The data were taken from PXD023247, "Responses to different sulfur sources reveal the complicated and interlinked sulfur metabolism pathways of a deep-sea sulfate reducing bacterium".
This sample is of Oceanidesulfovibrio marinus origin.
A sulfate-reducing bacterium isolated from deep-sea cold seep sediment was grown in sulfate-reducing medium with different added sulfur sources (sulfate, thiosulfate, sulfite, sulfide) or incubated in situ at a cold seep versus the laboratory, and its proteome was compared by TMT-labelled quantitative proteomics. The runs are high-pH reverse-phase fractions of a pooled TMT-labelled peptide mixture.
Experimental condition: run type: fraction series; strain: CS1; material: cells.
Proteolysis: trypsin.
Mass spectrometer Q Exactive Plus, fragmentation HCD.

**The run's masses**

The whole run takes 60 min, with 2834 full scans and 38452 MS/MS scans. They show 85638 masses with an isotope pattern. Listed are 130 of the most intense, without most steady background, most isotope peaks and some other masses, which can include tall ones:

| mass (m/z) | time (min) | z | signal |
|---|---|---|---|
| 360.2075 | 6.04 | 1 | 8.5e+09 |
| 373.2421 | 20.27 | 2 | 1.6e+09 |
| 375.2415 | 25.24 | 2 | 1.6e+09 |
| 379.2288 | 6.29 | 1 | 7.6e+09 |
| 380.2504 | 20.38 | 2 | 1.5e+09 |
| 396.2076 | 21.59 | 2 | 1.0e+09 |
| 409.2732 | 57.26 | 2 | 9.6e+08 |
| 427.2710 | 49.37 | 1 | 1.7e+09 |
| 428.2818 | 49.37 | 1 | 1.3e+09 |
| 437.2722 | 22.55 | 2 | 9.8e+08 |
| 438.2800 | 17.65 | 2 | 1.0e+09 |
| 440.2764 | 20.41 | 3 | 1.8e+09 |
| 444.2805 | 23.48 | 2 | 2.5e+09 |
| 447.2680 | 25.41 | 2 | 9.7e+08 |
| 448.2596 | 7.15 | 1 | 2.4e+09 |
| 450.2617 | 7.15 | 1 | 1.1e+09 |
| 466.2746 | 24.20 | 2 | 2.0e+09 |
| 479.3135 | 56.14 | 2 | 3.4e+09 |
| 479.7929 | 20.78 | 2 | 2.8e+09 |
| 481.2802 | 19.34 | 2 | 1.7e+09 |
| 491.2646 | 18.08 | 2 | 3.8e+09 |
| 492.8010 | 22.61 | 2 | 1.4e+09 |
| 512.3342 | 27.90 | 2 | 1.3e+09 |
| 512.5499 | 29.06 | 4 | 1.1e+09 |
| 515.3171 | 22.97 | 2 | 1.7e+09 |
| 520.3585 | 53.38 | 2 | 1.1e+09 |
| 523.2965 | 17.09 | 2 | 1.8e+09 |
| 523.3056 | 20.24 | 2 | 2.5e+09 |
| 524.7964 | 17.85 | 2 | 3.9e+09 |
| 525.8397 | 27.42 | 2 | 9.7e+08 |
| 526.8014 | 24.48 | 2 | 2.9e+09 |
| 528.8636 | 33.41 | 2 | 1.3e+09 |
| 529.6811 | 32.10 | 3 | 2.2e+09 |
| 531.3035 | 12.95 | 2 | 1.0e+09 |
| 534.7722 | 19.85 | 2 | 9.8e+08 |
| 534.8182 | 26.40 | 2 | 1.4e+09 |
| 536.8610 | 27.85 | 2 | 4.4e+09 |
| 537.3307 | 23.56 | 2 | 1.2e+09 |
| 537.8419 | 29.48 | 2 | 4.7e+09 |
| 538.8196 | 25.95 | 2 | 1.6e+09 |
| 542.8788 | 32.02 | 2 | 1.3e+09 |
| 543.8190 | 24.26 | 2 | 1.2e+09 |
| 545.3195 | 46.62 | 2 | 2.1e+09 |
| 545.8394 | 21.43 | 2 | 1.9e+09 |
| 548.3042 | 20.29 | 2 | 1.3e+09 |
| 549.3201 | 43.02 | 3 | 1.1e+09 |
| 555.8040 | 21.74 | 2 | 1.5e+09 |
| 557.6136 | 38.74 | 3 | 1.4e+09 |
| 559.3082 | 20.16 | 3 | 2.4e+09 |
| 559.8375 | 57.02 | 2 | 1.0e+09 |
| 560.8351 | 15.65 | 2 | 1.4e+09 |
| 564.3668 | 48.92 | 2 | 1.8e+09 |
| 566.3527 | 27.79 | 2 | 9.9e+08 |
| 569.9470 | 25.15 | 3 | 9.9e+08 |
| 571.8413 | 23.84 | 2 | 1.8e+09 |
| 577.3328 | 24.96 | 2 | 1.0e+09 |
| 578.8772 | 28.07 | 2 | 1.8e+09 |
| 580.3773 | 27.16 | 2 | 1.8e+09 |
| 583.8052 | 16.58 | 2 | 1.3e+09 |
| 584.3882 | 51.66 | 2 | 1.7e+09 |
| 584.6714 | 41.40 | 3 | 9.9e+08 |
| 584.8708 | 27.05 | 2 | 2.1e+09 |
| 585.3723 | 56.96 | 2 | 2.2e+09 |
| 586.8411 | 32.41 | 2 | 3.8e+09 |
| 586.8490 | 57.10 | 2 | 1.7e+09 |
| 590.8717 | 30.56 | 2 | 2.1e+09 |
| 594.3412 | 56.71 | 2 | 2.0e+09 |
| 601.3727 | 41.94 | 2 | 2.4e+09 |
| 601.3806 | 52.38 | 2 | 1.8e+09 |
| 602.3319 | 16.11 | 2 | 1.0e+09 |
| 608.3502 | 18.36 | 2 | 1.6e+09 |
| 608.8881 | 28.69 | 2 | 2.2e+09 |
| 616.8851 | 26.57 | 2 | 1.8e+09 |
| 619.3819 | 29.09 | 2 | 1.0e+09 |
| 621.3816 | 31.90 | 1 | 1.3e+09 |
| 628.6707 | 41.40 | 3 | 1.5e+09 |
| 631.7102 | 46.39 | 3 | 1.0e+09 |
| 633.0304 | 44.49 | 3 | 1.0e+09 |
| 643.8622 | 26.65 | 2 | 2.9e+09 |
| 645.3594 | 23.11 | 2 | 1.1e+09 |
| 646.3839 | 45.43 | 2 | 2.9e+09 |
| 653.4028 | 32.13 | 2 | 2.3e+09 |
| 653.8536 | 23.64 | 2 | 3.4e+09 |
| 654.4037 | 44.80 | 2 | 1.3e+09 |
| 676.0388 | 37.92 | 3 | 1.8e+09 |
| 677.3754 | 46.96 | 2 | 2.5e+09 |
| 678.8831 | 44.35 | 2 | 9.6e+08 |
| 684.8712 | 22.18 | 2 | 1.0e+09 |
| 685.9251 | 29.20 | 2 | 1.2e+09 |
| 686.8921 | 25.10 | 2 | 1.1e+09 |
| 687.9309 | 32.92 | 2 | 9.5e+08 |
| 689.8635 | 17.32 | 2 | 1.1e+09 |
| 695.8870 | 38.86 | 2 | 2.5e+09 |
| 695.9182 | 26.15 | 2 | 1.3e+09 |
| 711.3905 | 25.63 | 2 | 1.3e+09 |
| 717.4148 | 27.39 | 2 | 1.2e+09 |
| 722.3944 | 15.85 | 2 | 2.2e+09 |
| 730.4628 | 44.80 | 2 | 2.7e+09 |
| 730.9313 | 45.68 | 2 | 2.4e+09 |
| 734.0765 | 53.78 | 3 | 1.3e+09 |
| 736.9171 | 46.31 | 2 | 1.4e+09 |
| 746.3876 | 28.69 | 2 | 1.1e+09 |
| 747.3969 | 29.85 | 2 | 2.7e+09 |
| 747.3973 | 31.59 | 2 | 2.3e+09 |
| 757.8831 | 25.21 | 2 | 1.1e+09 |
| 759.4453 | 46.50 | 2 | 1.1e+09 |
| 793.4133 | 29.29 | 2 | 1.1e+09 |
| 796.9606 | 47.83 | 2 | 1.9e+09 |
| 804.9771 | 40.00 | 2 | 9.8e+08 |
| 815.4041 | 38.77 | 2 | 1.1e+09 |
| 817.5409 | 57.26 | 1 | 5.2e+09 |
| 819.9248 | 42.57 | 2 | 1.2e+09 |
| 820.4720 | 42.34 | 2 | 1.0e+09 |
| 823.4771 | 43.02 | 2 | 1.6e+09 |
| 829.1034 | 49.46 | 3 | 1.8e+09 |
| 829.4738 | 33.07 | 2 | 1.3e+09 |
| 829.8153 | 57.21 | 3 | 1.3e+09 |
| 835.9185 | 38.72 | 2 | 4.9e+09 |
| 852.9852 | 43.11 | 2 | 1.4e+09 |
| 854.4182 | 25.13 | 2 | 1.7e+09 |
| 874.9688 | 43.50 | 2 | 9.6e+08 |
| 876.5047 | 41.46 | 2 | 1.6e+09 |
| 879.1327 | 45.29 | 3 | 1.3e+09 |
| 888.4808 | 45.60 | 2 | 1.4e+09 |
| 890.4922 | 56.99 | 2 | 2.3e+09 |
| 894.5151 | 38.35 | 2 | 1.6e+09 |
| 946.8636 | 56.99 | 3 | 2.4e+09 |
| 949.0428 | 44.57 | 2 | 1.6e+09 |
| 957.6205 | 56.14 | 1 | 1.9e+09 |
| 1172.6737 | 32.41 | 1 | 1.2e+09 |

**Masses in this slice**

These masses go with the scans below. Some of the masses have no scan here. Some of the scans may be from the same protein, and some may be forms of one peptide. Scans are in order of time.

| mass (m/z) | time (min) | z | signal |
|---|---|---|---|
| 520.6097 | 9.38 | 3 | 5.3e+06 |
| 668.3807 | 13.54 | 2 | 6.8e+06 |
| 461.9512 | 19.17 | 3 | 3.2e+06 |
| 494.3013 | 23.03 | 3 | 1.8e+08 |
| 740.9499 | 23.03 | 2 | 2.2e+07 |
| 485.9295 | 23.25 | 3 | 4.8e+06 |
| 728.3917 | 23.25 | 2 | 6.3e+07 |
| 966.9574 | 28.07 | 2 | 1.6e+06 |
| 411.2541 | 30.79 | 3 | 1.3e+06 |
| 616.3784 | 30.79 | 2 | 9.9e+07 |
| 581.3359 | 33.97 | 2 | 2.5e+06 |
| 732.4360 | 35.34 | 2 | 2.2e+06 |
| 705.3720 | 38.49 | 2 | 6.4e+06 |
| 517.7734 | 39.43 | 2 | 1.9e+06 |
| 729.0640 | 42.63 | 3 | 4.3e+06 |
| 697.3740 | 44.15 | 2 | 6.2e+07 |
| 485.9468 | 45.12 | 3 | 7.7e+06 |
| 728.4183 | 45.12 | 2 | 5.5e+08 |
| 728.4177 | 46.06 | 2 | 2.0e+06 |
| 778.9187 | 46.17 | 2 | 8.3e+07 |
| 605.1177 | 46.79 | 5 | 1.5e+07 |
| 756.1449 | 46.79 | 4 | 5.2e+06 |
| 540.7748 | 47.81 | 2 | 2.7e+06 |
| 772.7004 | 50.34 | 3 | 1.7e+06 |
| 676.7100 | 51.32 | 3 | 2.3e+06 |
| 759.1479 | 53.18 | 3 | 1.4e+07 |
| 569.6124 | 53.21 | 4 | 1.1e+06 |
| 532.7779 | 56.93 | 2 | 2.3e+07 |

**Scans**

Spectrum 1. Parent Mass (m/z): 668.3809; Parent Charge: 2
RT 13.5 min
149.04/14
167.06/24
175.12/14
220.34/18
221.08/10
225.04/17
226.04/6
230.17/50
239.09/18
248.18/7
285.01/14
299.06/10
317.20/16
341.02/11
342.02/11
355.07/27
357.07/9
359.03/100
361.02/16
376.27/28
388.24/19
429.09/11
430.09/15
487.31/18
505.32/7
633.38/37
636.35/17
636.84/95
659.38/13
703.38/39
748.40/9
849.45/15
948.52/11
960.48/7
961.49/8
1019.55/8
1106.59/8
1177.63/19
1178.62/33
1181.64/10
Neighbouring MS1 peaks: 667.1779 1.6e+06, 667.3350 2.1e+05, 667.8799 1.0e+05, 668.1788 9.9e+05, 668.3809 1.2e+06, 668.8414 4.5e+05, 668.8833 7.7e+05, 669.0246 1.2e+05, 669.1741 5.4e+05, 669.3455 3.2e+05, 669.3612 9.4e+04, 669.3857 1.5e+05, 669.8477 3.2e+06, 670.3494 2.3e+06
Ranked matches:
#1 (tmt)-SAVTDQEK(tmt) (99%)
Protein: NADH-quinone oxidoreductase subunit B (nuoB, A0A6P1ZN19)
Fragment ions: 376.27 is y1, 505.32 is y2, 633.38 is y3, 748.40 is y4, 849.45 is y5, 948.52 is y6, 1019.55 is y7, 317.20 is b1, 388.24 is b2, 487.31 is b3, 703.38 is b5, 960.48 is b7, 230.17 is cleaved tag, 961.49 is b7 13C

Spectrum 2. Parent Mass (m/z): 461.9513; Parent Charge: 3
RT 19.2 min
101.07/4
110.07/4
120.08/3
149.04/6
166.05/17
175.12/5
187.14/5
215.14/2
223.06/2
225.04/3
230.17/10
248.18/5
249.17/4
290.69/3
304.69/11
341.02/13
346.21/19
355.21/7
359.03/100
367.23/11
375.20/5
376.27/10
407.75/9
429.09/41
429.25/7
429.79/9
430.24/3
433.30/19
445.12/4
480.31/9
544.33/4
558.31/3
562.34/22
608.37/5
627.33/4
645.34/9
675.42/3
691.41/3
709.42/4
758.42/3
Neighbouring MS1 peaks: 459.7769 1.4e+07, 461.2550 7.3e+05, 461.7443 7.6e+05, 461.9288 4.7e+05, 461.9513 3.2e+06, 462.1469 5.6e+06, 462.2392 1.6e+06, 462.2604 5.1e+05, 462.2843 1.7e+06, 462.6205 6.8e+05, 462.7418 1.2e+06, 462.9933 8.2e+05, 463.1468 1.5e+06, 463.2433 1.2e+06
Ranked matches:
#1 (tmt)-HLQTIEGK(tmt) (99%)
Protein: 6,7-dimethyl-8-ribityllumazine synthase (ribH, A0ABX6NGA3)
Fragment ions: 376.27 is y1, 433.30 is y2, 562.34 is y3, 675.42 is y4, 367.23 is b1, 480.31 is b2, 608.37 is b3, 304.69 is b3++, 709.42 is b4, 355.21 is b4++, 544.33 is y3-H2O, 691.41 is b4-H2O, 346.21 is b4-H2O++, 101.07 is immonium Q, 110.07 is immonium H, 230.17 is cleaved tag

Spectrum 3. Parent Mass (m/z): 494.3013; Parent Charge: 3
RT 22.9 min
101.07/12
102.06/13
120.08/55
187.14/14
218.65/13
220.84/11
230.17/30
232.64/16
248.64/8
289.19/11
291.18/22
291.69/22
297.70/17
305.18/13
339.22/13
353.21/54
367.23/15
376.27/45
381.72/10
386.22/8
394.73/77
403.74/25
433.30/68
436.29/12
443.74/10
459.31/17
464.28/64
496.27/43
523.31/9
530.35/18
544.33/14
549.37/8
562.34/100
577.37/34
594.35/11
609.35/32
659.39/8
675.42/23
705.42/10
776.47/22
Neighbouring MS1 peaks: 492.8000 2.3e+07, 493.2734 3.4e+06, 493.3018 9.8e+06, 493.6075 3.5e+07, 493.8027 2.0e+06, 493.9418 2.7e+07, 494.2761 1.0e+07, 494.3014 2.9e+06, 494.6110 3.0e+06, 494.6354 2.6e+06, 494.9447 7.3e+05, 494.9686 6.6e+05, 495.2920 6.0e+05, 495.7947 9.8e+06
Against scan 2, this peptide measures about 97.05 Da heavier. Shared peaks include scan 2's y1, y2, y3 and y4. Moved by the same mass, divided by the ion's charge: that scan's b1 to 464.28 (b2 here), b2 to 577.37 (b3 here), b3 to 705.42 (b4 here), b3++ to 353.21 (b4++ here), b4++ to 403.74 (b5++ here).
Ranked matches:
#1 (tmt)-PHLQTIEGK(tmt) (99%)
Protein: 6,7-dimethyl-8-ribityllumazine synthase (ribH, A0ABX6NGA3)
Fragment ions: 376.27 is y1, 433.30 is y2, 562.34 is y3, 675.42 is y4, 776.47 is y5, 464.28 is b2, 232.64 is b2++, 577.37 is b3, 289.19 is b3++, 705.42 is b4, 353.21 is b4++, 403.74 is b5++, 544.33 is y3-H2O, 394.73 is b5-H2O++, 436.29 is a2, 549.37 is a3, 101.07 is immonium Q, 102.06 is immonium E, 230.17 is cleaved tag

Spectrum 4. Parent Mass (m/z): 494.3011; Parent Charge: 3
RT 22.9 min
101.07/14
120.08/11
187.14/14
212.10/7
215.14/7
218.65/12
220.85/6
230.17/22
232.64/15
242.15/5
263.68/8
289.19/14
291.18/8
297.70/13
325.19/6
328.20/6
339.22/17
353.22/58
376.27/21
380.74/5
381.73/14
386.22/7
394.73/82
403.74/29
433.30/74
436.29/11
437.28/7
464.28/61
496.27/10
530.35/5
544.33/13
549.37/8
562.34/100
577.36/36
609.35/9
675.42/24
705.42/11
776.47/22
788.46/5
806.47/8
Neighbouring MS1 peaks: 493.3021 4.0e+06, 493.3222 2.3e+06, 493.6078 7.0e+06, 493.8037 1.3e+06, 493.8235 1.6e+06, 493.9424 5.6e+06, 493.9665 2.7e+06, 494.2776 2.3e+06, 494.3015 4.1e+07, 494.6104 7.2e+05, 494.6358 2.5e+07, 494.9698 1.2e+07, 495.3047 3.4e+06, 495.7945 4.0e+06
The same precursor as scan 3 and at about the same time. The peaks in common include scan 3's b4, b4++, b5++, y1, y2, y3, y4 and y5.
Ranked matches:
#1 (tmt)-PHLQTIEGK(tmt) (99%)
Protein: 6,7-dimethyl-8-ribityllumazine synthase (ribH, A0ABX6NGA3)
Fragment ions: 376.27 is y1, 433.30 is y2, 562.34 is y3, 675.42 is y4, 776.47 is y5, 464.28 is b2, 232.64 is b2++, 577.36 is b3, 289.19 is b3++, 705.42 is b4, 353.22 is b4++, 806.47 is b5, 403.74 is b5++, 544.33 is y3-H2O, 788.46 is b5-H2O, 394.73 is b5-H2O++, 436.29 is a2, 549.37 is a3, 187.14 is TI-CO internal, 215.14 is TI internal, 242.15 is LQ internal, 101.07 is immonium Q, 230.17 is cleaved tag

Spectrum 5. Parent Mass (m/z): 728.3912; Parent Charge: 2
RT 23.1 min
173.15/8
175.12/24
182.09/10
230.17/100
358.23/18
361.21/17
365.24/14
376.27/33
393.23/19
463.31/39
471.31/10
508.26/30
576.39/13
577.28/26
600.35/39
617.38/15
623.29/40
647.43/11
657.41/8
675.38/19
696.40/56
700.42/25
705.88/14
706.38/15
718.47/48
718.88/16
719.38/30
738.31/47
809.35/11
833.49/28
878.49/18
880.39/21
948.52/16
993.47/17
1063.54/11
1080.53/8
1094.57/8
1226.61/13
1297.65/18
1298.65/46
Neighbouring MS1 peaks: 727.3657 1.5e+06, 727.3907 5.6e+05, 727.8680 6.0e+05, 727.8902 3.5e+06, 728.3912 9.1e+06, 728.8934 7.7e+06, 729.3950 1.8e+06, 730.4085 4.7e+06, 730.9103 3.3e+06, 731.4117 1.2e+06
Ranked matches:
#1 (tmt)-YDDDAAISK(tmt) (99%)
Protein: Nicotinate phosphoribosyltransferase (DQK91_17175, A0A6P1ZCP4)
Fragment ions: 376.27 is y1, 463.31 is y2, 576.39 is y3, 647.43 is y4, 718.47 is y5, 833.49 is y6, 948.52 is y7, 1063.54 is y8, 393.23 is b1, 508.26 is b2, 623.29 is b3, 738.31 is b4, 809.35 is b5, 880.39 is b6, 993.47 is b7, 365.24 is a1, 719.38 is precursor-H2O++, 230.17 is cleaved tag

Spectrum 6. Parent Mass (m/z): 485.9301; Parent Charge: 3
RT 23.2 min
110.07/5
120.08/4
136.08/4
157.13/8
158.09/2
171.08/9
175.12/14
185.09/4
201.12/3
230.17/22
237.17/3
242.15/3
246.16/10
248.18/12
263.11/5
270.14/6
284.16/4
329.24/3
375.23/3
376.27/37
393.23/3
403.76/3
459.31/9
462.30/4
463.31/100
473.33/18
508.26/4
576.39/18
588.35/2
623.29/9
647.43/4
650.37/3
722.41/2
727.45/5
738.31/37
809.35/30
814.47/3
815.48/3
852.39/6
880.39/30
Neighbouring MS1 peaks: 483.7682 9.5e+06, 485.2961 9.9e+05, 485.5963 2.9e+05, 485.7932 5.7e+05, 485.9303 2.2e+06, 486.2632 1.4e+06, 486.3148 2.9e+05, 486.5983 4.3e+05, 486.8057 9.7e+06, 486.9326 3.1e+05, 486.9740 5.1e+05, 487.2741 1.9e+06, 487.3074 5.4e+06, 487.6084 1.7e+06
The same neutral mass as scan 5, in a different charge state and at about the same time. Recurring here: scan 5's b3, b4, b5, b6, y1, y2, y3 and y4.
Ranked matches:
#1 (tmt)-YDDDAAISK(tmt) (99%)
Protein: Nicotinate phosphoribosyltransferase (DQK91_17175, A0A6P1ZCP4)
Fragment ions: 376.27 is y1, 463.31 is y2, 576.39 is y3, 647.43 is y4, 393.23 is b1, 508.26 is b2, 623.29 is b3, 738.31 is b4, 809.35 is b5, 880.39 is b6, 815.48 is y6-H2O, 852.39 is a6, 201.12 is IS internal, 136.08 is immonium Y, 230.17 is cleaved tag

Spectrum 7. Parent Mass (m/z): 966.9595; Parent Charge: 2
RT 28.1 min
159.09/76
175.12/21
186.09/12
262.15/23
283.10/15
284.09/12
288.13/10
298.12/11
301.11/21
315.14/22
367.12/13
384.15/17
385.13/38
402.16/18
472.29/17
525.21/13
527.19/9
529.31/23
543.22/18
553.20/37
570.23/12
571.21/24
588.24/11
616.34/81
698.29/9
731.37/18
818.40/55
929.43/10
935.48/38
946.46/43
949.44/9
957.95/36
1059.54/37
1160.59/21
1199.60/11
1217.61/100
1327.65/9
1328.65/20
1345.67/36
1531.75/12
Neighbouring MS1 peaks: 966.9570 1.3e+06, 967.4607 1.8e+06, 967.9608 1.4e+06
Ranked matches:
#1 QGDTWQGTLQSDSGPLSR (99%)
Protein: DUF2066 domain-containing protein (E8L03_02595, A0ABX6NC03)
Fragment ions: 175.12 is y1, 262.15 is y2, 472.29 is y4, 529.31 is y5, 616.34 is y6, 731.37 is y7, 818.40 is y8, 946.46 is y9, 1059.54 is y10, 1160.59 is y11, 1217.61 is y12, 1345.67 is y13, 1531.75 is y14, 186.09 is b2, 301.11 is b3, 402.16 is b4, 588.24 is b5, 929.43 is y9-NH3, 1199.60 is y12-H2O, 1327.65 is y13-H2O, 1328.65 is y13-NH3, 283.10 is b3-H2O, 284.09 is b3-NH3, 384.15 is b4-H2O, 385.13 is b4-NH3, 570.23 is b5-H2O, 571.21 is b5-NH3, 698.29 is b6-H2O, 957.95 is precursor-H2O++, 288.13 is TW internal, 315.14 is WQ internal, 159.09 is immonium W

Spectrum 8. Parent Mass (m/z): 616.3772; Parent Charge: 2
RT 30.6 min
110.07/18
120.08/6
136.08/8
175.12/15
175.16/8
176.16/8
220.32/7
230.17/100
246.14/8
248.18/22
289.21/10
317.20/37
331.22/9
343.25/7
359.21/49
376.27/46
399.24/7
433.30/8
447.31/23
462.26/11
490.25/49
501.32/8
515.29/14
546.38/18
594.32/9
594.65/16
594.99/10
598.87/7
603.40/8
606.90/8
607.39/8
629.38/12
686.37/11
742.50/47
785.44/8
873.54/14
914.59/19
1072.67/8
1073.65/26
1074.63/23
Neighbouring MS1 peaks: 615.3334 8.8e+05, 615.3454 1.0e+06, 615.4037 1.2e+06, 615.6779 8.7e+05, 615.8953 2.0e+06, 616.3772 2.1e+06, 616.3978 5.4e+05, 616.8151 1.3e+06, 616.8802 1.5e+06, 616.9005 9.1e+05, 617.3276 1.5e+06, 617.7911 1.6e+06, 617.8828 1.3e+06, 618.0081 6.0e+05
Ranked matches:
#1 (tmt)-EMPVVAK(tmt) (98%)
Protein: 6,7-dimethyl-8-ribityllumazine synthase (ribH, A0ABX6NGA3)
Fragment ions: 376.27 is y1, 447.31 is y2, 546.38 is y3, 742.50 is y5, 873.54 is y6, 359.21 is b1, 490.25 is b2, 686.37 is b4, 785.44 is b5, 331.22 is a1, 462.26 is a2, 230.17 is cleaved tag

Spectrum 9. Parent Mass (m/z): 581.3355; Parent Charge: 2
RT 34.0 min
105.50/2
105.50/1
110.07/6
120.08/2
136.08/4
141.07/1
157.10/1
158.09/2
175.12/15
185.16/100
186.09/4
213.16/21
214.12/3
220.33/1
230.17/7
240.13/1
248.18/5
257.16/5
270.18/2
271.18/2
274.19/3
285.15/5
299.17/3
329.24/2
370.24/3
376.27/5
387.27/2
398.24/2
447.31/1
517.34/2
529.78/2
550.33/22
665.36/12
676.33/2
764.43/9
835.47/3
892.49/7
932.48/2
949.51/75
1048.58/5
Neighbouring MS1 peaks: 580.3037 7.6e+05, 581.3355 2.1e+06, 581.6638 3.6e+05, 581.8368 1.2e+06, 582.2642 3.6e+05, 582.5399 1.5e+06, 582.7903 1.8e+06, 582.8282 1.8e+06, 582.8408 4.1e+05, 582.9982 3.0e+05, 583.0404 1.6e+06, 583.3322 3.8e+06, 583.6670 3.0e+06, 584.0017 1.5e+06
Ranked matches:
#1 LVGGAVDYLVR (99%)
Protein: 6,7-dimethyl-8-ribityllumazine synthase (ribH, A0ABX6NGA3)
Fragment ions: 175.12 is y1, 274.19 is y2, 387.27 is y3, 550.33 is y4, 665.36 is y5, 764.43 is y6, 835.47 is y7, 892.49 is y8, 949.51 is y9, 1048.58 is y10, 213.16 is b2, 270.18 is b3, 398.24 is b5, 158.09 is y1-NH3, 257.16 is y2-NH3, 370.24 is y3-NH3, 932.48 is y9-NH3, 185.16 is a2, 157.10 is VG internal, 186.09 is GGA internal, 214.12 is VGG internal, 285.15 is VGGA internal, 136.08 is immonium Y

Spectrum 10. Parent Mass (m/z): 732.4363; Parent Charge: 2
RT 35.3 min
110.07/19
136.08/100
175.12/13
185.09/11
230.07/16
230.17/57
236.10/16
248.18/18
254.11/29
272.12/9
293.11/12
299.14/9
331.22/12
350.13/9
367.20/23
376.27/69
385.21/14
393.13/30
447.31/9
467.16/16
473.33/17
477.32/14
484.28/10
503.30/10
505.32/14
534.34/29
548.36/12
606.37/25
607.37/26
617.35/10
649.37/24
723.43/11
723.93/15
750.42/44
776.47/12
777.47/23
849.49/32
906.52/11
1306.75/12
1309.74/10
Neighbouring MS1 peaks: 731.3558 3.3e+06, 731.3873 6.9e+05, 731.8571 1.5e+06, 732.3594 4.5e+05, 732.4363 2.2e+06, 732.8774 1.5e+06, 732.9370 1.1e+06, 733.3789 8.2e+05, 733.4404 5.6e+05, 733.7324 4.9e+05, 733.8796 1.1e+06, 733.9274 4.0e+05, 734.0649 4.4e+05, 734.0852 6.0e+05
Ranked matches:
#1 (tmt)-TATWNLTAK(tmt) (99%)
Protein: DUF2066 domain-containing protein (E8L03_02595, A0ABX6NC03)
Fragment ions: 376.27 is y1, 447.31 is y2, 548.36 is y3, 331.22 is b1, 503.30 is b3, 723.43 is precursor-H2O++, 723.93 is precursor-NH3++, 230.17 is cleaved tag

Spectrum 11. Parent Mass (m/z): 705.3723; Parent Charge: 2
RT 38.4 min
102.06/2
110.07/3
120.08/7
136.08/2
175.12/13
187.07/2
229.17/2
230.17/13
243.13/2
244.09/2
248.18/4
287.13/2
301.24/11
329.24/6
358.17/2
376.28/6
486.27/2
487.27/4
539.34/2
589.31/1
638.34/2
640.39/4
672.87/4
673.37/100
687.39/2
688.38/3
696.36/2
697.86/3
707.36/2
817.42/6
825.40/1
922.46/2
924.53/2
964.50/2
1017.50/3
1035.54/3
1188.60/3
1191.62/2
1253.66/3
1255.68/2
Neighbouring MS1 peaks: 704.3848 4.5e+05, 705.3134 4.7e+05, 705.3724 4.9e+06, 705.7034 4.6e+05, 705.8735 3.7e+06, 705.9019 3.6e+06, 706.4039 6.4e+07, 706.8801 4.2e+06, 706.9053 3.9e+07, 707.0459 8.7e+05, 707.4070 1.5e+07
Ranked matches:
#1 (tmt)-VMLDSM(ox)LAER (85%)
#2 (tmt)-VM(ox)LDSMLAER (15%)
Too few site-determining ions to place the modification firmly.
Protein: DUF2066 domain-containing protein (E8L03_02595, A0ABX6NC03)
Fragment ions, taking the likeliest candidate: 175.12 is y1, 329.24 is b1, 922.46 is b6, 1035.54 is b7, 287.13 is y2-NH3, 358.17 is y3-NH3, 1017.50 is y9-CH4SO, 301.24 is a1, 673.37 is precursor-CH4SO++, 696.36 is precursor-H2O++, 102.06 is immonium E, 230.17 is cleaved tag

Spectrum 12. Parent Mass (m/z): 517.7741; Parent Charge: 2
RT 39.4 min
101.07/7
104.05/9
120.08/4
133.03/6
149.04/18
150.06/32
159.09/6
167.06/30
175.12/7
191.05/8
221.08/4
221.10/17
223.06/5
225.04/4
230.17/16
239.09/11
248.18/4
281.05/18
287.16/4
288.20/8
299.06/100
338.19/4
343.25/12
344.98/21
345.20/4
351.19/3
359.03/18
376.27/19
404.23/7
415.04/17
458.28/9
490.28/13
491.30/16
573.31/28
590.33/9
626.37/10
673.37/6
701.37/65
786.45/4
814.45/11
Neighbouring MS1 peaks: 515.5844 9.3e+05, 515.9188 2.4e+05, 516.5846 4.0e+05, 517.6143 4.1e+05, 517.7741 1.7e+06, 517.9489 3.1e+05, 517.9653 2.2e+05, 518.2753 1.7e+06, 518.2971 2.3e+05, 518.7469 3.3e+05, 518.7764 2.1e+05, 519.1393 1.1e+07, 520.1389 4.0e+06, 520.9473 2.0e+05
Ranked matches:
#1 (tmt)-DIDQLAM (99%)
Protein: DUF2066 domain-containing protein (E8L03_02595, A0ABX6NC03)
Fragment ions: 150.06 is y1, 221.10 is y2, 345.20 is b1, 458.28 is b2, 573.31 is b3, 701.37 is b4, 814.45 is b5, 673.37 is a4, 786.45 is a5, 101.07 is immonium Q, 104.05 is immonium M, 230.17 is cleaved tag

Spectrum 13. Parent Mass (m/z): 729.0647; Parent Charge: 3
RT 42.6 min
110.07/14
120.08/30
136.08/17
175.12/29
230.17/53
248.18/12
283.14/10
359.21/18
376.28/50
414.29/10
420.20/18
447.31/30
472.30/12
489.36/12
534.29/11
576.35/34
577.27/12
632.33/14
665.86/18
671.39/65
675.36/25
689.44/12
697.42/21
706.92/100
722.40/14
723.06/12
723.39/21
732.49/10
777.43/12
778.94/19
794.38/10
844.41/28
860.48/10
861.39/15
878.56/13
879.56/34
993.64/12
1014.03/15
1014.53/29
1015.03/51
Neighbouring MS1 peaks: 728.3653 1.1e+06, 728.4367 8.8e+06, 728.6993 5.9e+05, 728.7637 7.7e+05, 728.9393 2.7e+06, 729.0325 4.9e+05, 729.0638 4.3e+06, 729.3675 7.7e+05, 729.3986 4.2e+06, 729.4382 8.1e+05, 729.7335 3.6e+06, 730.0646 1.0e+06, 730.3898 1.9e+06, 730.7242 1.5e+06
Ranked matches:
#1 (tmt)-ELC(cam)PDK(tmt)ELIYFGSR (99%)
Protein: Nicotinate phosphoribosyltransferase (DQK91_17175, A0A6P1ZCP4)
Fragment ions: 175.12 is y1, 671.39 is y9++, 777.43 is y11++, 359.21 is b1, 472.30 is b2, 632.33 is b3, 844.41 is b5, 665.86 is b7++, 722.40 is b8++, 778.94 is b9++, 860.48 is b10++, 723.06 is precursor-H2O+++, 723.39 is precursor-NH3+++, 120.08 is immonium F, 136.08 is immonium Y, 230.17 is cleaved tag

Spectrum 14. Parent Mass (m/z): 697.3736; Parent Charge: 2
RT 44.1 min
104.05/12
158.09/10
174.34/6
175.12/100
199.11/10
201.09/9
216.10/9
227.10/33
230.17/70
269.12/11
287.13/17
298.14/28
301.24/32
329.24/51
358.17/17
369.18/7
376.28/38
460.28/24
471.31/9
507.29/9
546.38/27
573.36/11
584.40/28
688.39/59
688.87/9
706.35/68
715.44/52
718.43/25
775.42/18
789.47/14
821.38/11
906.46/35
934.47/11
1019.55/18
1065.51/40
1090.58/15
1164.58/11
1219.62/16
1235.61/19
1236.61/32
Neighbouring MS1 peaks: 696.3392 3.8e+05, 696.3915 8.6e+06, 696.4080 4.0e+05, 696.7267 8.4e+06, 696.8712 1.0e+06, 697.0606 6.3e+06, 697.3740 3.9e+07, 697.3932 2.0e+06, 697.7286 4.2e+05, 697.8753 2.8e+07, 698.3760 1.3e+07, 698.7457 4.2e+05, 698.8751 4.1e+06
Against scan 11, this peptide measures about 16.00 Da lighter. Recurring here: scan 11's b1 and y1. Moved by the same mass: scan 11's b6 to 906.46, b7 to 1019.55.
Ranked matches:
#1 (tmt)-VMLDSMLAER (99%)
Protein: DUF2066 domain-containing protein (E8L03_02595, A0ABX6NC03)
Fragment ions: 175.12 is y1, 706.35 is y6, 821.38 is y7, 934.47 is y8, 1065.51 is y9, 329.24 is b1, 460.28 is b2, 573.36 is b3, 688.39 is b4, 775.42 is b5, 906.46 is b6, 1019.55 is b7, 1090.58 is b8, 1219.62 is b9, 158.09 is y1-NH3, 287.13 is y2-NH3, 358.17 is y3-NH3, 301.24 is a1, 201.09 is AE internal, 104.05 is immonium M, 230.17 is cleaved tag
Another precursor seems to contribute: (tmt)-AGLLMPEAASQAGDGLK(tmt) [z=3] - 376.28 is y1, 471.31 is b3, 546.38 is y3, 584.40 is b4, 715.44 is b5, 718.43 is y5, 789.47 is y6

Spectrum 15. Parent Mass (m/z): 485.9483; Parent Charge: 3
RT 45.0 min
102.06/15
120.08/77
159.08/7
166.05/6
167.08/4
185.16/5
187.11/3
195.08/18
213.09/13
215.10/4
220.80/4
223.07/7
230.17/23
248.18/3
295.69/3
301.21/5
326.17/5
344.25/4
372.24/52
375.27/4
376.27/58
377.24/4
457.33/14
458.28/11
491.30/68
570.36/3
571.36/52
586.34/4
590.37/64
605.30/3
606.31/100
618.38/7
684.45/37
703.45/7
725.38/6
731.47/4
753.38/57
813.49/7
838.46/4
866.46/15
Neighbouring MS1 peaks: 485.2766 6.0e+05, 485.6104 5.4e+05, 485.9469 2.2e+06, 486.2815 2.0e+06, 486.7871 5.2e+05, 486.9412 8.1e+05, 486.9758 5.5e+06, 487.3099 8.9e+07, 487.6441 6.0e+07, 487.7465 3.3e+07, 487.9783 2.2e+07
Ranked matches:
#1 (tmt)-FNDFIVDK(tmt) (99%)
Protein: 6,7-dimethyl-8-ribityllumazine synthase (ribH, A0ABX6NGA3)
Fragment ions: 376.27 is y1, 491.30 is y2, 590.37 is y3, 295.69 is y3++, 703.45 is y4, 377.24 is b1, 606.31 is b3, 753.38 is b4, 866.46 is b5, 725.38 is a4, 838.46 is a5, 187.11 is VD-CO internal, 215.10 is VD internal, 120.08 is immonium F, 230.17 is cleaved tag

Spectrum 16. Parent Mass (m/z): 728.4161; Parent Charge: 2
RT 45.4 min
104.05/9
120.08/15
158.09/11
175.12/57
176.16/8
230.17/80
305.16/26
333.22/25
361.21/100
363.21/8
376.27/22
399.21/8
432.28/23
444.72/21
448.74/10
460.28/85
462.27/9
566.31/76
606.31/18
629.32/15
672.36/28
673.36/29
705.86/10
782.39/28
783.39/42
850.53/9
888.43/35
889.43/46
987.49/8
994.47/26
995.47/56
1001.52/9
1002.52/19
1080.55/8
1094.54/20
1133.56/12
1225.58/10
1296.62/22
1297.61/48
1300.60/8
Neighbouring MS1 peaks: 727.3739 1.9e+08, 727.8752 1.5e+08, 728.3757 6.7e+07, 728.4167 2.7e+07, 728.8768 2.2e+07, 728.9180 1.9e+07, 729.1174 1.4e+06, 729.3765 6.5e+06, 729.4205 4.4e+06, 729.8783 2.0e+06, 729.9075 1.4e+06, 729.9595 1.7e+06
Ranked matches:
#1 (tmt)-FNDFIVDK(tmt) (90%)
Protein: 6,7-dimethyl-8-ribityllumazine synthase (ribH, A0ABX6NGA3)
Fragment ions: 376.27 is y1, 850.53 is y5, 606.31 is b3, 1080.55 is b7, 120.08 is immonium F, 230.17 is cleaved tag

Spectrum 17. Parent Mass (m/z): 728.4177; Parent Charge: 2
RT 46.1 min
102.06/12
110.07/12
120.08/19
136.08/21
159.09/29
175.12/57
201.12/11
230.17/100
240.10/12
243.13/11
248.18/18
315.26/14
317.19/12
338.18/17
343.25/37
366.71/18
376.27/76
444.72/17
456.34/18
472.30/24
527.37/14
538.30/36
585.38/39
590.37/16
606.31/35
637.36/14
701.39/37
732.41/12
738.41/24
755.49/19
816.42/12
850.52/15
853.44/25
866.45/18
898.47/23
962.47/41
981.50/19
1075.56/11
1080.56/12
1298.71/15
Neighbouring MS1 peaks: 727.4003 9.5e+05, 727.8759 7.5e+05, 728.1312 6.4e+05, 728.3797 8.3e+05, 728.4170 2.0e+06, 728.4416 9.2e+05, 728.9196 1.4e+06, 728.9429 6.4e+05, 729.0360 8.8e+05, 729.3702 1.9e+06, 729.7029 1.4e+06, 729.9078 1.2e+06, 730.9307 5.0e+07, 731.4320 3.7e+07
The same neutral mass as scan 15, at another charge. Shared peaks include that scan's b3, b5, y1 and y3.
Ranked matches:
#1 (tmt)-FNDFIVDK(tmt) (90%)
Protein: 6,7-dimethyl-8-ribityllumazine synthase (ribH, A0ABX6NGA3)
Fragment ions: 376.27 is y1, 590.37 is y3, 850.52 is y5, 606.31 is b3, 866.45 is b5, 1080.56 is b7, 120.08 is immonium F, 230.17 is cleaved tag
Another precursor seems to contribute: (tmt)-LEIM(ox)DDLEQDTVSIYR [z=3] - 175.12 is y1, 338.18 is y2, 472.30 is b2, 538.30 is y4, 585.38 is b3, 637.36 is y5, 732.41 is b4, 738.41 is y6, 853.44 is y7, 962.47 is b6, 981.50 is y8, 1075.56 is b7

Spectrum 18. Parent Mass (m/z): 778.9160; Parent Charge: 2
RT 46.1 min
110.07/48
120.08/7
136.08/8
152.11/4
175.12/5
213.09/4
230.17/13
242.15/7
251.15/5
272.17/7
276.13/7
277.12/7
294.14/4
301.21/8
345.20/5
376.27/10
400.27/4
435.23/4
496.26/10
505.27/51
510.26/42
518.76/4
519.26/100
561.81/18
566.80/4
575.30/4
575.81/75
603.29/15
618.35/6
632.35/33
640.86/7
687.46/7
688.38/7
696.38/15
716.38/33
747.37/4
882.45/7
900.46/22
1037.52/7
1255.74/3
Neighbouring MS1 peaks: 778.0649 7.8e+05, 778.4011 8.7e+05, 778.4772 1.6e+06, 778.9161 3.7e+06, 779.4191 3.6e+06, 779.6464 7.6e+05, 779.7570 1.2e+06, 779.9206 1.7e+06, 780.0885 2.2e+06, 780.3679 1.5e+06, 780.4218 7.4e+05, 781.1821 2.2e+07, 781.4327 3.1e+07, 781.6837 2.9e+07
Ranked matches: unassigned

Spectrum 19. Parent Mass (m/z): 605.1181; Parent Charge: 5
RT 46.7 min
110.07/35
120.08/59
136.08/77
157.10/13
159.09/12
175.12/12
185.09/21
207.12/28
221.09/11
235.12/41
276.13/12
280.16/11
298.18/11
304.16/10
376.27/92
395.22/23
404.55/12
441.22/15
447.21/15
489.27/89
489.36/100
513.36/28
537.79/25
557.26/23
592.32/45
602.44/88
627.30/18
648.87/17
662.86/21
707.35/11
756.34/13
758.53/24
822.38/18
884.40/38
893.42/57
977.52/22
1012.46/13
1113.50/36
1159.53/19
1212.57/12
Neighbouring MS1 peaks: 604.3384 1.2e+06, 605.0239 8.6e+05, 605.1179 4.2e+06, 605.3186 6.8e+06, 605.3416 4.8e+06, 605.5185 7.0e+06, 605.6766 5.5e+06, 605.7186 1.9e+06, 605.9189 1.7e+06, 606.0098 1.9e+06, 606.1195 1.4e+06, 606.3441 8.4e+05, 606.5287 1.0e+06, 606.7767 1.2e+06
Ranked matches:
#1 (tmt)-VIAPHDDPHIPSIAGIFQGAEWHER (99%)
Protein: NADH-quinone oxidoreductase subunit C (E8L03_14950, A0ABX6NKK3)
Fragment ions: 175.12 is y1, 304.16 is y2, 441.22 is y3, 627.30 is y4, 756.34 is y5, 884.40 is y7, 1012.46 is y8, 1159.53 is y9, 513.36 is b3, 977.52 is b7, 489.27 is b7++, 537.79 is b8++, 404.55 is b9+++, 662.86 is b10++, 280.16 is IPS-H2O internal, 298.18 is IPS internal, 110.07 is immonium H, 120.08 is immonium F, 159.09 is immonium W

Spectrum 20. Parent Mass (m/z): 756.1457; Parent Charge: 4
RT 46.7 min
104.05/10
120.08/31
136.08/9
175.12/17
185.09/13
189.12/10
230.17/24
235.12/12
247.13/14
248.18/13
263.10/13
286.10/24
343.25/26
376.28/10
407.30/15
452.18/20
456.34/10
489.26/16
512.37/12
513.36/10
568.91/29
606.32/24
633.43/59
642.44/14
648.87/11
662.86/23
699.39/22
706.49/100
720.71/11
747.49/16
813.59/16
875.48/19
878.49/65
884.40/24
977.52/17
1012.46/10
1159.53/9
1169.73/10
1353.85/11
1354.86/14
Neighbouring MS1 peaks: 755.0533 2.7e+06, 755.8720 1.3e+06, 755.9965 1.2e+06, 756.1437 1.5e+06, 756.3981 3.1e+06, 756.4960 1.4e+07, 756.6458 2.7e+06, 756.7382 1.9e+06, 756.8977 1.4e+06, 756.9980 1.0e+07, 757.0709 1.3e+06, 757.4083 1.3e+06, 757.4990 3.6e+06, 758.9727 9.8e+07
The same neutral mass as scan 19, in a different charge state and at about the same time. Recurring here: that scan's b3, b7, b7++, b10++, y1, y7, y8 and y9.
Ranked matches:
#1 (tmt)-VIAPHDDPHIPSIAGIFQGAEWHER (90%)
Protein: NADH-quinone oxidoreductase subunit C (E8L03_14950, A0ABX6NKK3)
Fragment ions: 175.12 is y1, 884.40 is y7, 1012.46 is y8, 1159.53 is y9, 513.36 is b3, 977.52 is b7, 489.26 is b7++, 606.32 is b9++, 662.86 is b10++, 875.48 is b15++, 120.08 is immonium F, 230.17 is cleaved tag

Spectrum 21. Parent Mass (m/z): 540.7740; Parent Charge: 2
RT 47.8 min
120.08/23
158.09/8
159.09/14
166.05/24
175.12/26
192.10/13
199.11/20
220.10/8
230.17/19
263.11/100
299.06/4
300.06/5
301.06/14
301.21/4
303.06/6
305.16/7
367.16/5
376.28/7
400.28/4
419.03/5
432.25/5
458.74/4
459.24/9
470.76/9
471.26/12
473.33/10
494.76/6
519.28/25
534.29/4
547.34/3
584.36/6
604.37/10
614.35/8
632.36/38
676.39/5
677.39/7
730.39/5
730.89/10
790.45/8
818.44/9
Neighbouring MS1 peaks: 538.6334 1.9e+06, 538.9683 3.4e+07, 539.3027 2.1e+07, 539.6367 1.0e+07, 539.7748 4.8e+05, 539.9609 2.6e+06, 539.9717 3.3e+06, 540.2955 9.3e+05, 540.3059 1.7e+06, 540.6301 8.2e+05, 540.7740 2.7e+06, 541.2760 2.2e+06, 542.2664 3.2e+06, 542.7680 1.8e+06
Ranked matches:
#1 (tmt)-AMSLWPM(ox) (99%)
Protein: NADH-quinone oxidoreductase subunit B (nuoB, A0A6P1ZN19)
Fragment ions: 166.05 is y1, 263.11 is y2, 301.21 is b1, 432.25 is b2, 519.28 is b3, 632.36 is b4, 818.44 is b5, 199.11 is y2-CH4SO, 614.35 is b4-H2O, 604.37 is a4, 790.45 is a5, 159.09 is immonium W, 230.17 is cleaved tag

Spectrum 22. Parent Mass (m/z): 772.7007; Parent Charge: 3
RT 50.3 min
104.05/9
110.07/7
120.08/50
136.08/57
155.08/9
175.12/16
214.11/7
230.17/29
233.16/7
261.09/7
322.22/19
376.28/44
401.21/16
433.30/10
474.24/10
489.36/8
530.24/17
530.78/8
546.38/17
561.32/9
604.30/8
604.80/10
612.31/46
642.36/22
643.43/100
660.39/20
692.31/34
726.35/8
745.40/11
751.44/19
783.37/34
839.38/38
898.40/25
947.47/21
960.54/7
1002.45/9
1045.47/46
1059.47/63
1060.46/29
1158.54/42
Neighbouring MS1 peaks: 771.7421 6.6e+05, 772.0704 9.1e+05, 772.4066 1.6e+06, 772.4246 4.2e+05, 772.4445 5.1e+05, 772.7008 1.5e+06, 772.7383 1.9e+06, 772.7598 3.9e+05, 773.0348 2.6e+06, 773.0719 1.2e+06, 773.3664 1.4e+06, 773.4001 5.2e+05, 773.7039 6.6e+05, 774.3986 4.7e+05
Ranked matches:
#1 (tmt)-ESMDFYGVIFDGNPNPER (99%)
Protein: NADH-quinone oxidoreductase subunit C (E8L03_14950, A0ABX6NKK3)
Fragment ions: 175.12 is y1, 401.21 is y3, 612.31 is y5, 726.35 is y6, 783.37 is y7, 898.40 is y8, 1045.47 is y9, 692.31 is b4, 839.38 is b5, 1002.45 is b6, 1059.47 is b7, 1158.54 is b8, 104.05 is immonium M, 120.08 is immonium F, 136.08 is immonium Y, 230.17 is cleaved tag

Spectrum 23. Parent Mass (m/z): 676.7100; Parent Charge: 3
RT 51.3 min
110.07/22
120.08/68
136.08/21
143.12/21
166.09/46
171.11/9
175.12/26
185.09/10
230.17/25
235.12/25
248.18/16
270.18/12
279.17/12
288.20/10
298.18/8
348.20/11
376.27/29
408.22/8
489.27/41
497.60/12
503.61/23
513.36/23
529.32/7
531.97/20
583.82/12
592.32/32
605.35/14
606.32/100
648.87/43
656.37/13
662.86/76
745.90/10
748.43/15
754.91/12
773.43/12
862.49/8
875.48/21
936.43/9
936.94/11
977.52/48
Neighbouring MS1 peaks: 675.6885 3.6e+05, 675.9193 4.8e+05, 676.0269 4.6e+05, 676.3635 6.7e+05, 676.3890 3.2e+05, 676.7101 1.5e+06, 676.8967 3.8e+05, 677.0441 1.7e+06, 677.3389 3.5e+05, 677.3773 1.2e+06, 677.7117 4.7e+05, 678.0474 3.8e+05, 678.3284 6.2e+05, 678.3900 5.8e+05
Compared with scan 20, the neutral mass is about 993.45 Da lighter. Shared peaks include scan 20's b3, b7, b7++, b9++, b10++ and b15++. Shifted by that mass: scan 20's y9 to 166.09 (y1 here).
Ranked matches:
#1 (tmt)-VIAPHDDPHIPSIAGIF (99%)
Protein: NADH-quinone oxidoreductase subunit C (E8L03_14950, A0ABX6NKK3)
Fragment ions: 166.09 is y1, 279.17 is y2, 583.82 is y11++, 513.36 is b3, 862.49 is b6, 977.52 is b7, 489.27 is b7++, 606.32 is b9++, 662.86 is b10++, 754.91 is b12++, 875.48 is b15++, 745.90 is b12-H2O++, 143.12 is GI-CO internal, 171.11 is GI internal, 185.09 is PS internal, 235.12 is PH internal, 298.18 is IPS internal, 348.20 is PHI internal, 110.07 is immonium H, 120.08 is immonium F, 230.17 is cleaved tag

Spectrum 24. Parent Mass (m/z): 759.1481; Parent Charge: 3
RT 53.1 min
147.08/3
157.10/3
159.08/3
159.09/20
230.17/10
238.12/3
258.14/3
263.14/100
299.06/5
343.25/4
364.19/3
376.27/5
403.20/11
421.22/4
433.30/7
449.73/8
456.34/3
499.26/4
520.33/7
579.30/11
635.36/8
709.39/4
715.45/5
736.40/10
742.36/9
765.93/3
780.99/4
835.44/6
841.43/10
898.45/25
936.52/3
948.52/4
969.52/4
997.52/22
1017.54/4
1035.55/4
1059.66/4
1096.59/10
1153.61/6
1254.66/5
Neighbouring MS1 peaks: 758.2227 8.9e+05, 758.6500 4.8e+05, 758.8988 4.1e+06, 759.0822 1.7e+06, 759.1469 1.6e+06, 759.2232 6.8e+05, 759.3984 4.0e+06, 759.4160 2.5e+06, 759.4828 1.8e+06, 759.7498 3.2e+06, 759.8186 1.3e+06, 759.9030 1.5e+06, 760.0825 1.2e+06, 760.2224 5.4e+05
Ranked matches:
#1 (tmt)-LLLIEGSTFK(tmt)PLEK(tmt) (90%)
Protein: NADH-quinone oxidoreductase subunit C (E8L03_14950, A0ABX6NKK3)
Fragment ions: 376.27 is y1, 715.45 is y4, 343.25 is b1, 456.34 is b2, 780.99 is b10++, 230.17 is cleaved tag

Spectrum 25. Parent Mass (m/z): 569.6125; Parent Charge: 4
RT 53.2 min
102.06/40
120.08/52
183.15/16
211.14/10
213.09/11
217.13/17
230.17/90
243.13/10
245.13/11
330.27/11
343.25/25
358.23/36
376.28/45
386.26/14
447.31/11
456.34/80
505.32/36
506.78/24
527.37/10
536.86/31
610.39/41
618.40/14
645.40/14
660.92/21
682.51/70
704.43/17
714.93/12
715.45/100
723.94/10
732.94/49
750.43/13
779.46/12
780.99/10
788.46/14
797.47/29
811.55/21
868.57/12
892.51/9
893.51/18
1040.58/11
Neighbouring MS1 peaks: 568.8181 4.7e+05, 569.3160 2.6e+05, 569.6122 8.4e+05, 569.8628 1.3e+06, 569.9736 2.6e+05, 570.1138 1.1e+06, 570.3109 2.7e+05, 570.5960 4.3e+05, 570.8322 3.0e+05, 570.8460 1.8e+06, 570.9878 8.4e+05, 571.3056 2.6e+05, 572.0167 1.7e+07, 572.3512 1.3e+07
The same neutral mass as scan 24, at another charge and at about the same time. The peaks in common include scan 24's b1, b2, b10++, y1 and y4.
Ranked matches:
#1 (tmt)-LLLIEGSTFK(tmt)PLEK(tmt) (99%)
Protein: NADH-quinone oxidoreductase subunit C (E8L03_14950, A0ABX6NKK3)
Fragment ions: 376.28 is y1, 505.32 is y2, 618.40 is y3, 715.45 is y4, 358.23 is y4++, 536.86 is y5++, 610.39 is y6++, 660.92 is y7++, 704.43 is y8++, 732.94 is y9++, 797.47 is y10++, 343.25 is b1, 456.34 is b2, 682.51 is b4, 811.55 is b5, 868.57 is b6, 780.99 is b10++, 723.94 is y9-H2O++, 788.46 is y10-H2O++, 183.15 is PL-CO internal, 211.14 is PL internal, 243.13 is IE internal, 102.06 is immonium E, 120.08 is immonium F, 230.17 is cleaved tag

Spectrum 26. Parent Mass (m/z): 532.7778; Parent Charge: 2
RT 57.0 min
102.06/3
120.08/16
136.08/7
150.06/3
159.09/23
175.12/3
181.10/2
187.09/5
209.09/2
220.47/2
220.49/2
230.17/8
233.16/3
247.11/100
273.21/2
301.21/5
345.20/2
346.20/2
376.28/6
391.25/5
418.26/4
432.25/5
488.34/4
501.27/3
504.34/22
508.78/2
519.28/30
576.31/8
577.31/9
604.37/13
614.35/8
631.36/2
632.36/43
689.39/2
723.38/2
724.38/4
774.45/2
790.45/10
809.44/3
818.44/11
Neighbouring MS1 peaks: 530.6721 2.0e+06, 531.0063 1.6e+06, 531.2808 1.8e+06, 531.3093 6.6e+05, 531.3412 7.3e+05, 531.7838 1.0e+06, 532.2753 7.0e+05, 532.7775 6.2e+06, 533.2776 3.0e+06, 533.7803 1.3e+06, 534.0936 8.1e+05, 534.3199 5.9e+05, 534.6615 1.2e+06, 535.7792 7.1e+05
Compared with scan 21, the neutral mass is about 15.99 Da lighter. The peaks in common include scan 21's b1, b2, b3, b4 and b5. Moved by the same mass: scan 21's y1 to 150.06, y2 to 247.11.
Ranked matches:
#1 (tmt)-AMSLWPM (99%)
Protein: NADH-quinone oxidoreductase subunit B (nuoB, A0A6P1ZN19)
Fragment ions: 150.06 is y1, 247.11 is y2, 301.21 is b1, 432.25 is b2, 519.28 is b3, 632.36 is b4, 818.44 is b5, 501.27 is b3-H2O, 614.35 is b4-H2O, 273.21 is a1, 604.37 is a4, 790.45 is a5, 159.09 is immonium W, 230.17 is cleaved tag

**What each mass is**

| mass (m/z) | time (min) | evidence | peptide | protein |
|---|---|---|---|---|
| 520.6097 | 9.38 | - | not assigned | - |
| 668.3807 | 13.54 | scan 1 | (tmt)-SAVTDQEK(tmt) | nuoB |
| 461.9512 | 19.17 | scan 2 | (tmt)-HLQTIEGK(tmt) | ribH |
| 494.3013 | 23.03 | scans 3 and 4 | (tmt)-PHLQTIEGK(tmt) | ribH |
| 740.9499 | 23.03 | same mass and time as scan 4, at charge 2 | (tmt)-PHLQTIEGK(tmt) | ribH |
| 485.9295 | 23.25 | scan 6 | (tmt)-YDDDAAISK(tmt) | Nicotinate phosphoribosyltransferase (A0A6P1ZCP4) |
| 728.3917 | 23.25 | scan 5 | (tmt)-YDDDAAISK(tmt) | Nicotinate phosphoribosyltransferase (A0A6P1ZCP4) |
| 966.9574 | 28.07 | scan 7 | QGDTWQGTLQSDSGPLSR | DUF2066 domain-containing protein (A0ABX6NC03) |
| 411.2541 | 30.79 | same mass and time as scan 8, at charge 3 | (tmt)-EMPVVAK(tmt) | ribH |
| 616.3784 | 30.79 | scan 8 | (tmt)-EMPVVAK(tmt) | ribH |
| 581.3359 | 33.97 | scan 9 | LVGGAVDYLVR | ribH |
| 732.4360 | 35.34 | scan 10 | (tmt)-TATWNLTAK(tmt) | DUF2066 domain-containing protein (A0ABX6NC03) |
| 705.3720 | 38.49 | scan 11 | (tmt)-VMLDSM(ox)LAER (site uncertain) | DUF2066 domain-containing protein (A0ABX6NC03) |
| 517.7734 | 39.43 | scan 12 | (tmt)-DIDQLAM | DUF2066 domain-containing protein (A0ABX6NC03) |
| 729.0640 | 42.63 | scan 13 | (tmt)-ELC(cam)PDK(tmt)ELIYFGSR | Nicotinate phosphoribosyltransferase (A0A6P1ZCP4) |
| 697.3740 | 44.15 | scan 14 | (tmt)-VMLDSMLAER | DUF2066 domain-containing protein (A0ABX6NC03) |
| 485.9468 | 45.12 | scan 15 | (tmt)-FNDFIVDK(tmt) | ribH |
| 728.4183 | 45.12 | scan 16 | (tmt)-FNDFIVDK(tmt) | ribH |
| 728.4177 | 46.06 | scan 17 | (tmt)-FNDFIVDK(tmt) | ribH |
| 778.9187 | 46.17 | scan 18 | not assigned | - |
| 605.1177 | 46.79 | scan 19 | (tmt)-VIAPHDDPHIPSIAGIFQGAEWHER | NADH-quinone oxidoreductase subunit C (A0ABX6NKK3) |
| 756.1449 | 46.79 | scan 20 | (tmt)-VIAPHDDPHIPSIAGIFQGAEWHER | NADH-quinone oxidoreductase subunit C (A0ABX6NKK3) |
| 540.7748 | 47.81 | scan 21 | (tmt)-AMSLWPM(ox) | nuoB |
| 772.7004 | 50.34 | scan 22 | (tmt)-ESMDFYGVIFDGNPNPER | NADH-quinone oxidoreductase subunit C (A0ABX6NKK3) |
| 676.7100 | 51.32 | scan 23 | (tmt)-VIAPHDDPHIPSIAGIF | NADH-quinone oxidoreductase subunit C (A0ABX6NKK3) |
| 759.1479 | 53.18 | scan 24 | (tmt)-LLLIEGSTFK(tmt)PLEK(tmt) | NADH-quinone oxidoreductase subunit C (A0ABX6NKK3) |
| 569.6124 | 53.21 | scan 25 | (tmt)-LLLIEGSTFK(tmt)PLEK(tmt) | NADH-quinone oxidoreductase subunit C (A0ABX6NKK3) |
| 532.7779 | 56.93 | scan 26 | (tmt)-AMSLWPM | nuoB |

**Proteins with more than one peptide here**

- Scans 1, 21 and 26: 2 peptides of NADH-quinone oxidoreductase subunit B (nuoB, A0A6P1ZN19). These scans cover residues 9-16 and 33-39 of its 181 residues.
- Scans 2, 3, 4, 8, 9, 15, 16 and 17: 5 peptides of 6,7-dimethyl-8-ribityllumazine synthase (ribH, A0ABX6NGA3). These scans cover residues 2-10, 25-43 and 61-67 of its 156 residues.
- Scans 5, 6 and 13: 2 peptides of Nicotinate phosphoribosyltransferase (DQK91_17175, A0A6P1ZCP4). These scans cover residues 134-147 and 151-159 of its 373 residues.
- Scans 7, 10, 11, 12 and 14: 4 peptides of DUF2066 domain-containing protein (E8L03_02595, A0ABX6NC03). These scans cover residues 82-91, 158-164, 183-200 and 288-296 of its 446 residues.
- Scans 19, 20, 22, 23, 24 and 25: 4 peptides of NADH-quinone oxidoreductase subunit C (E8L03_14950, A0ABX6NKK3). These scans cover residues 134-190 of its 265 residues.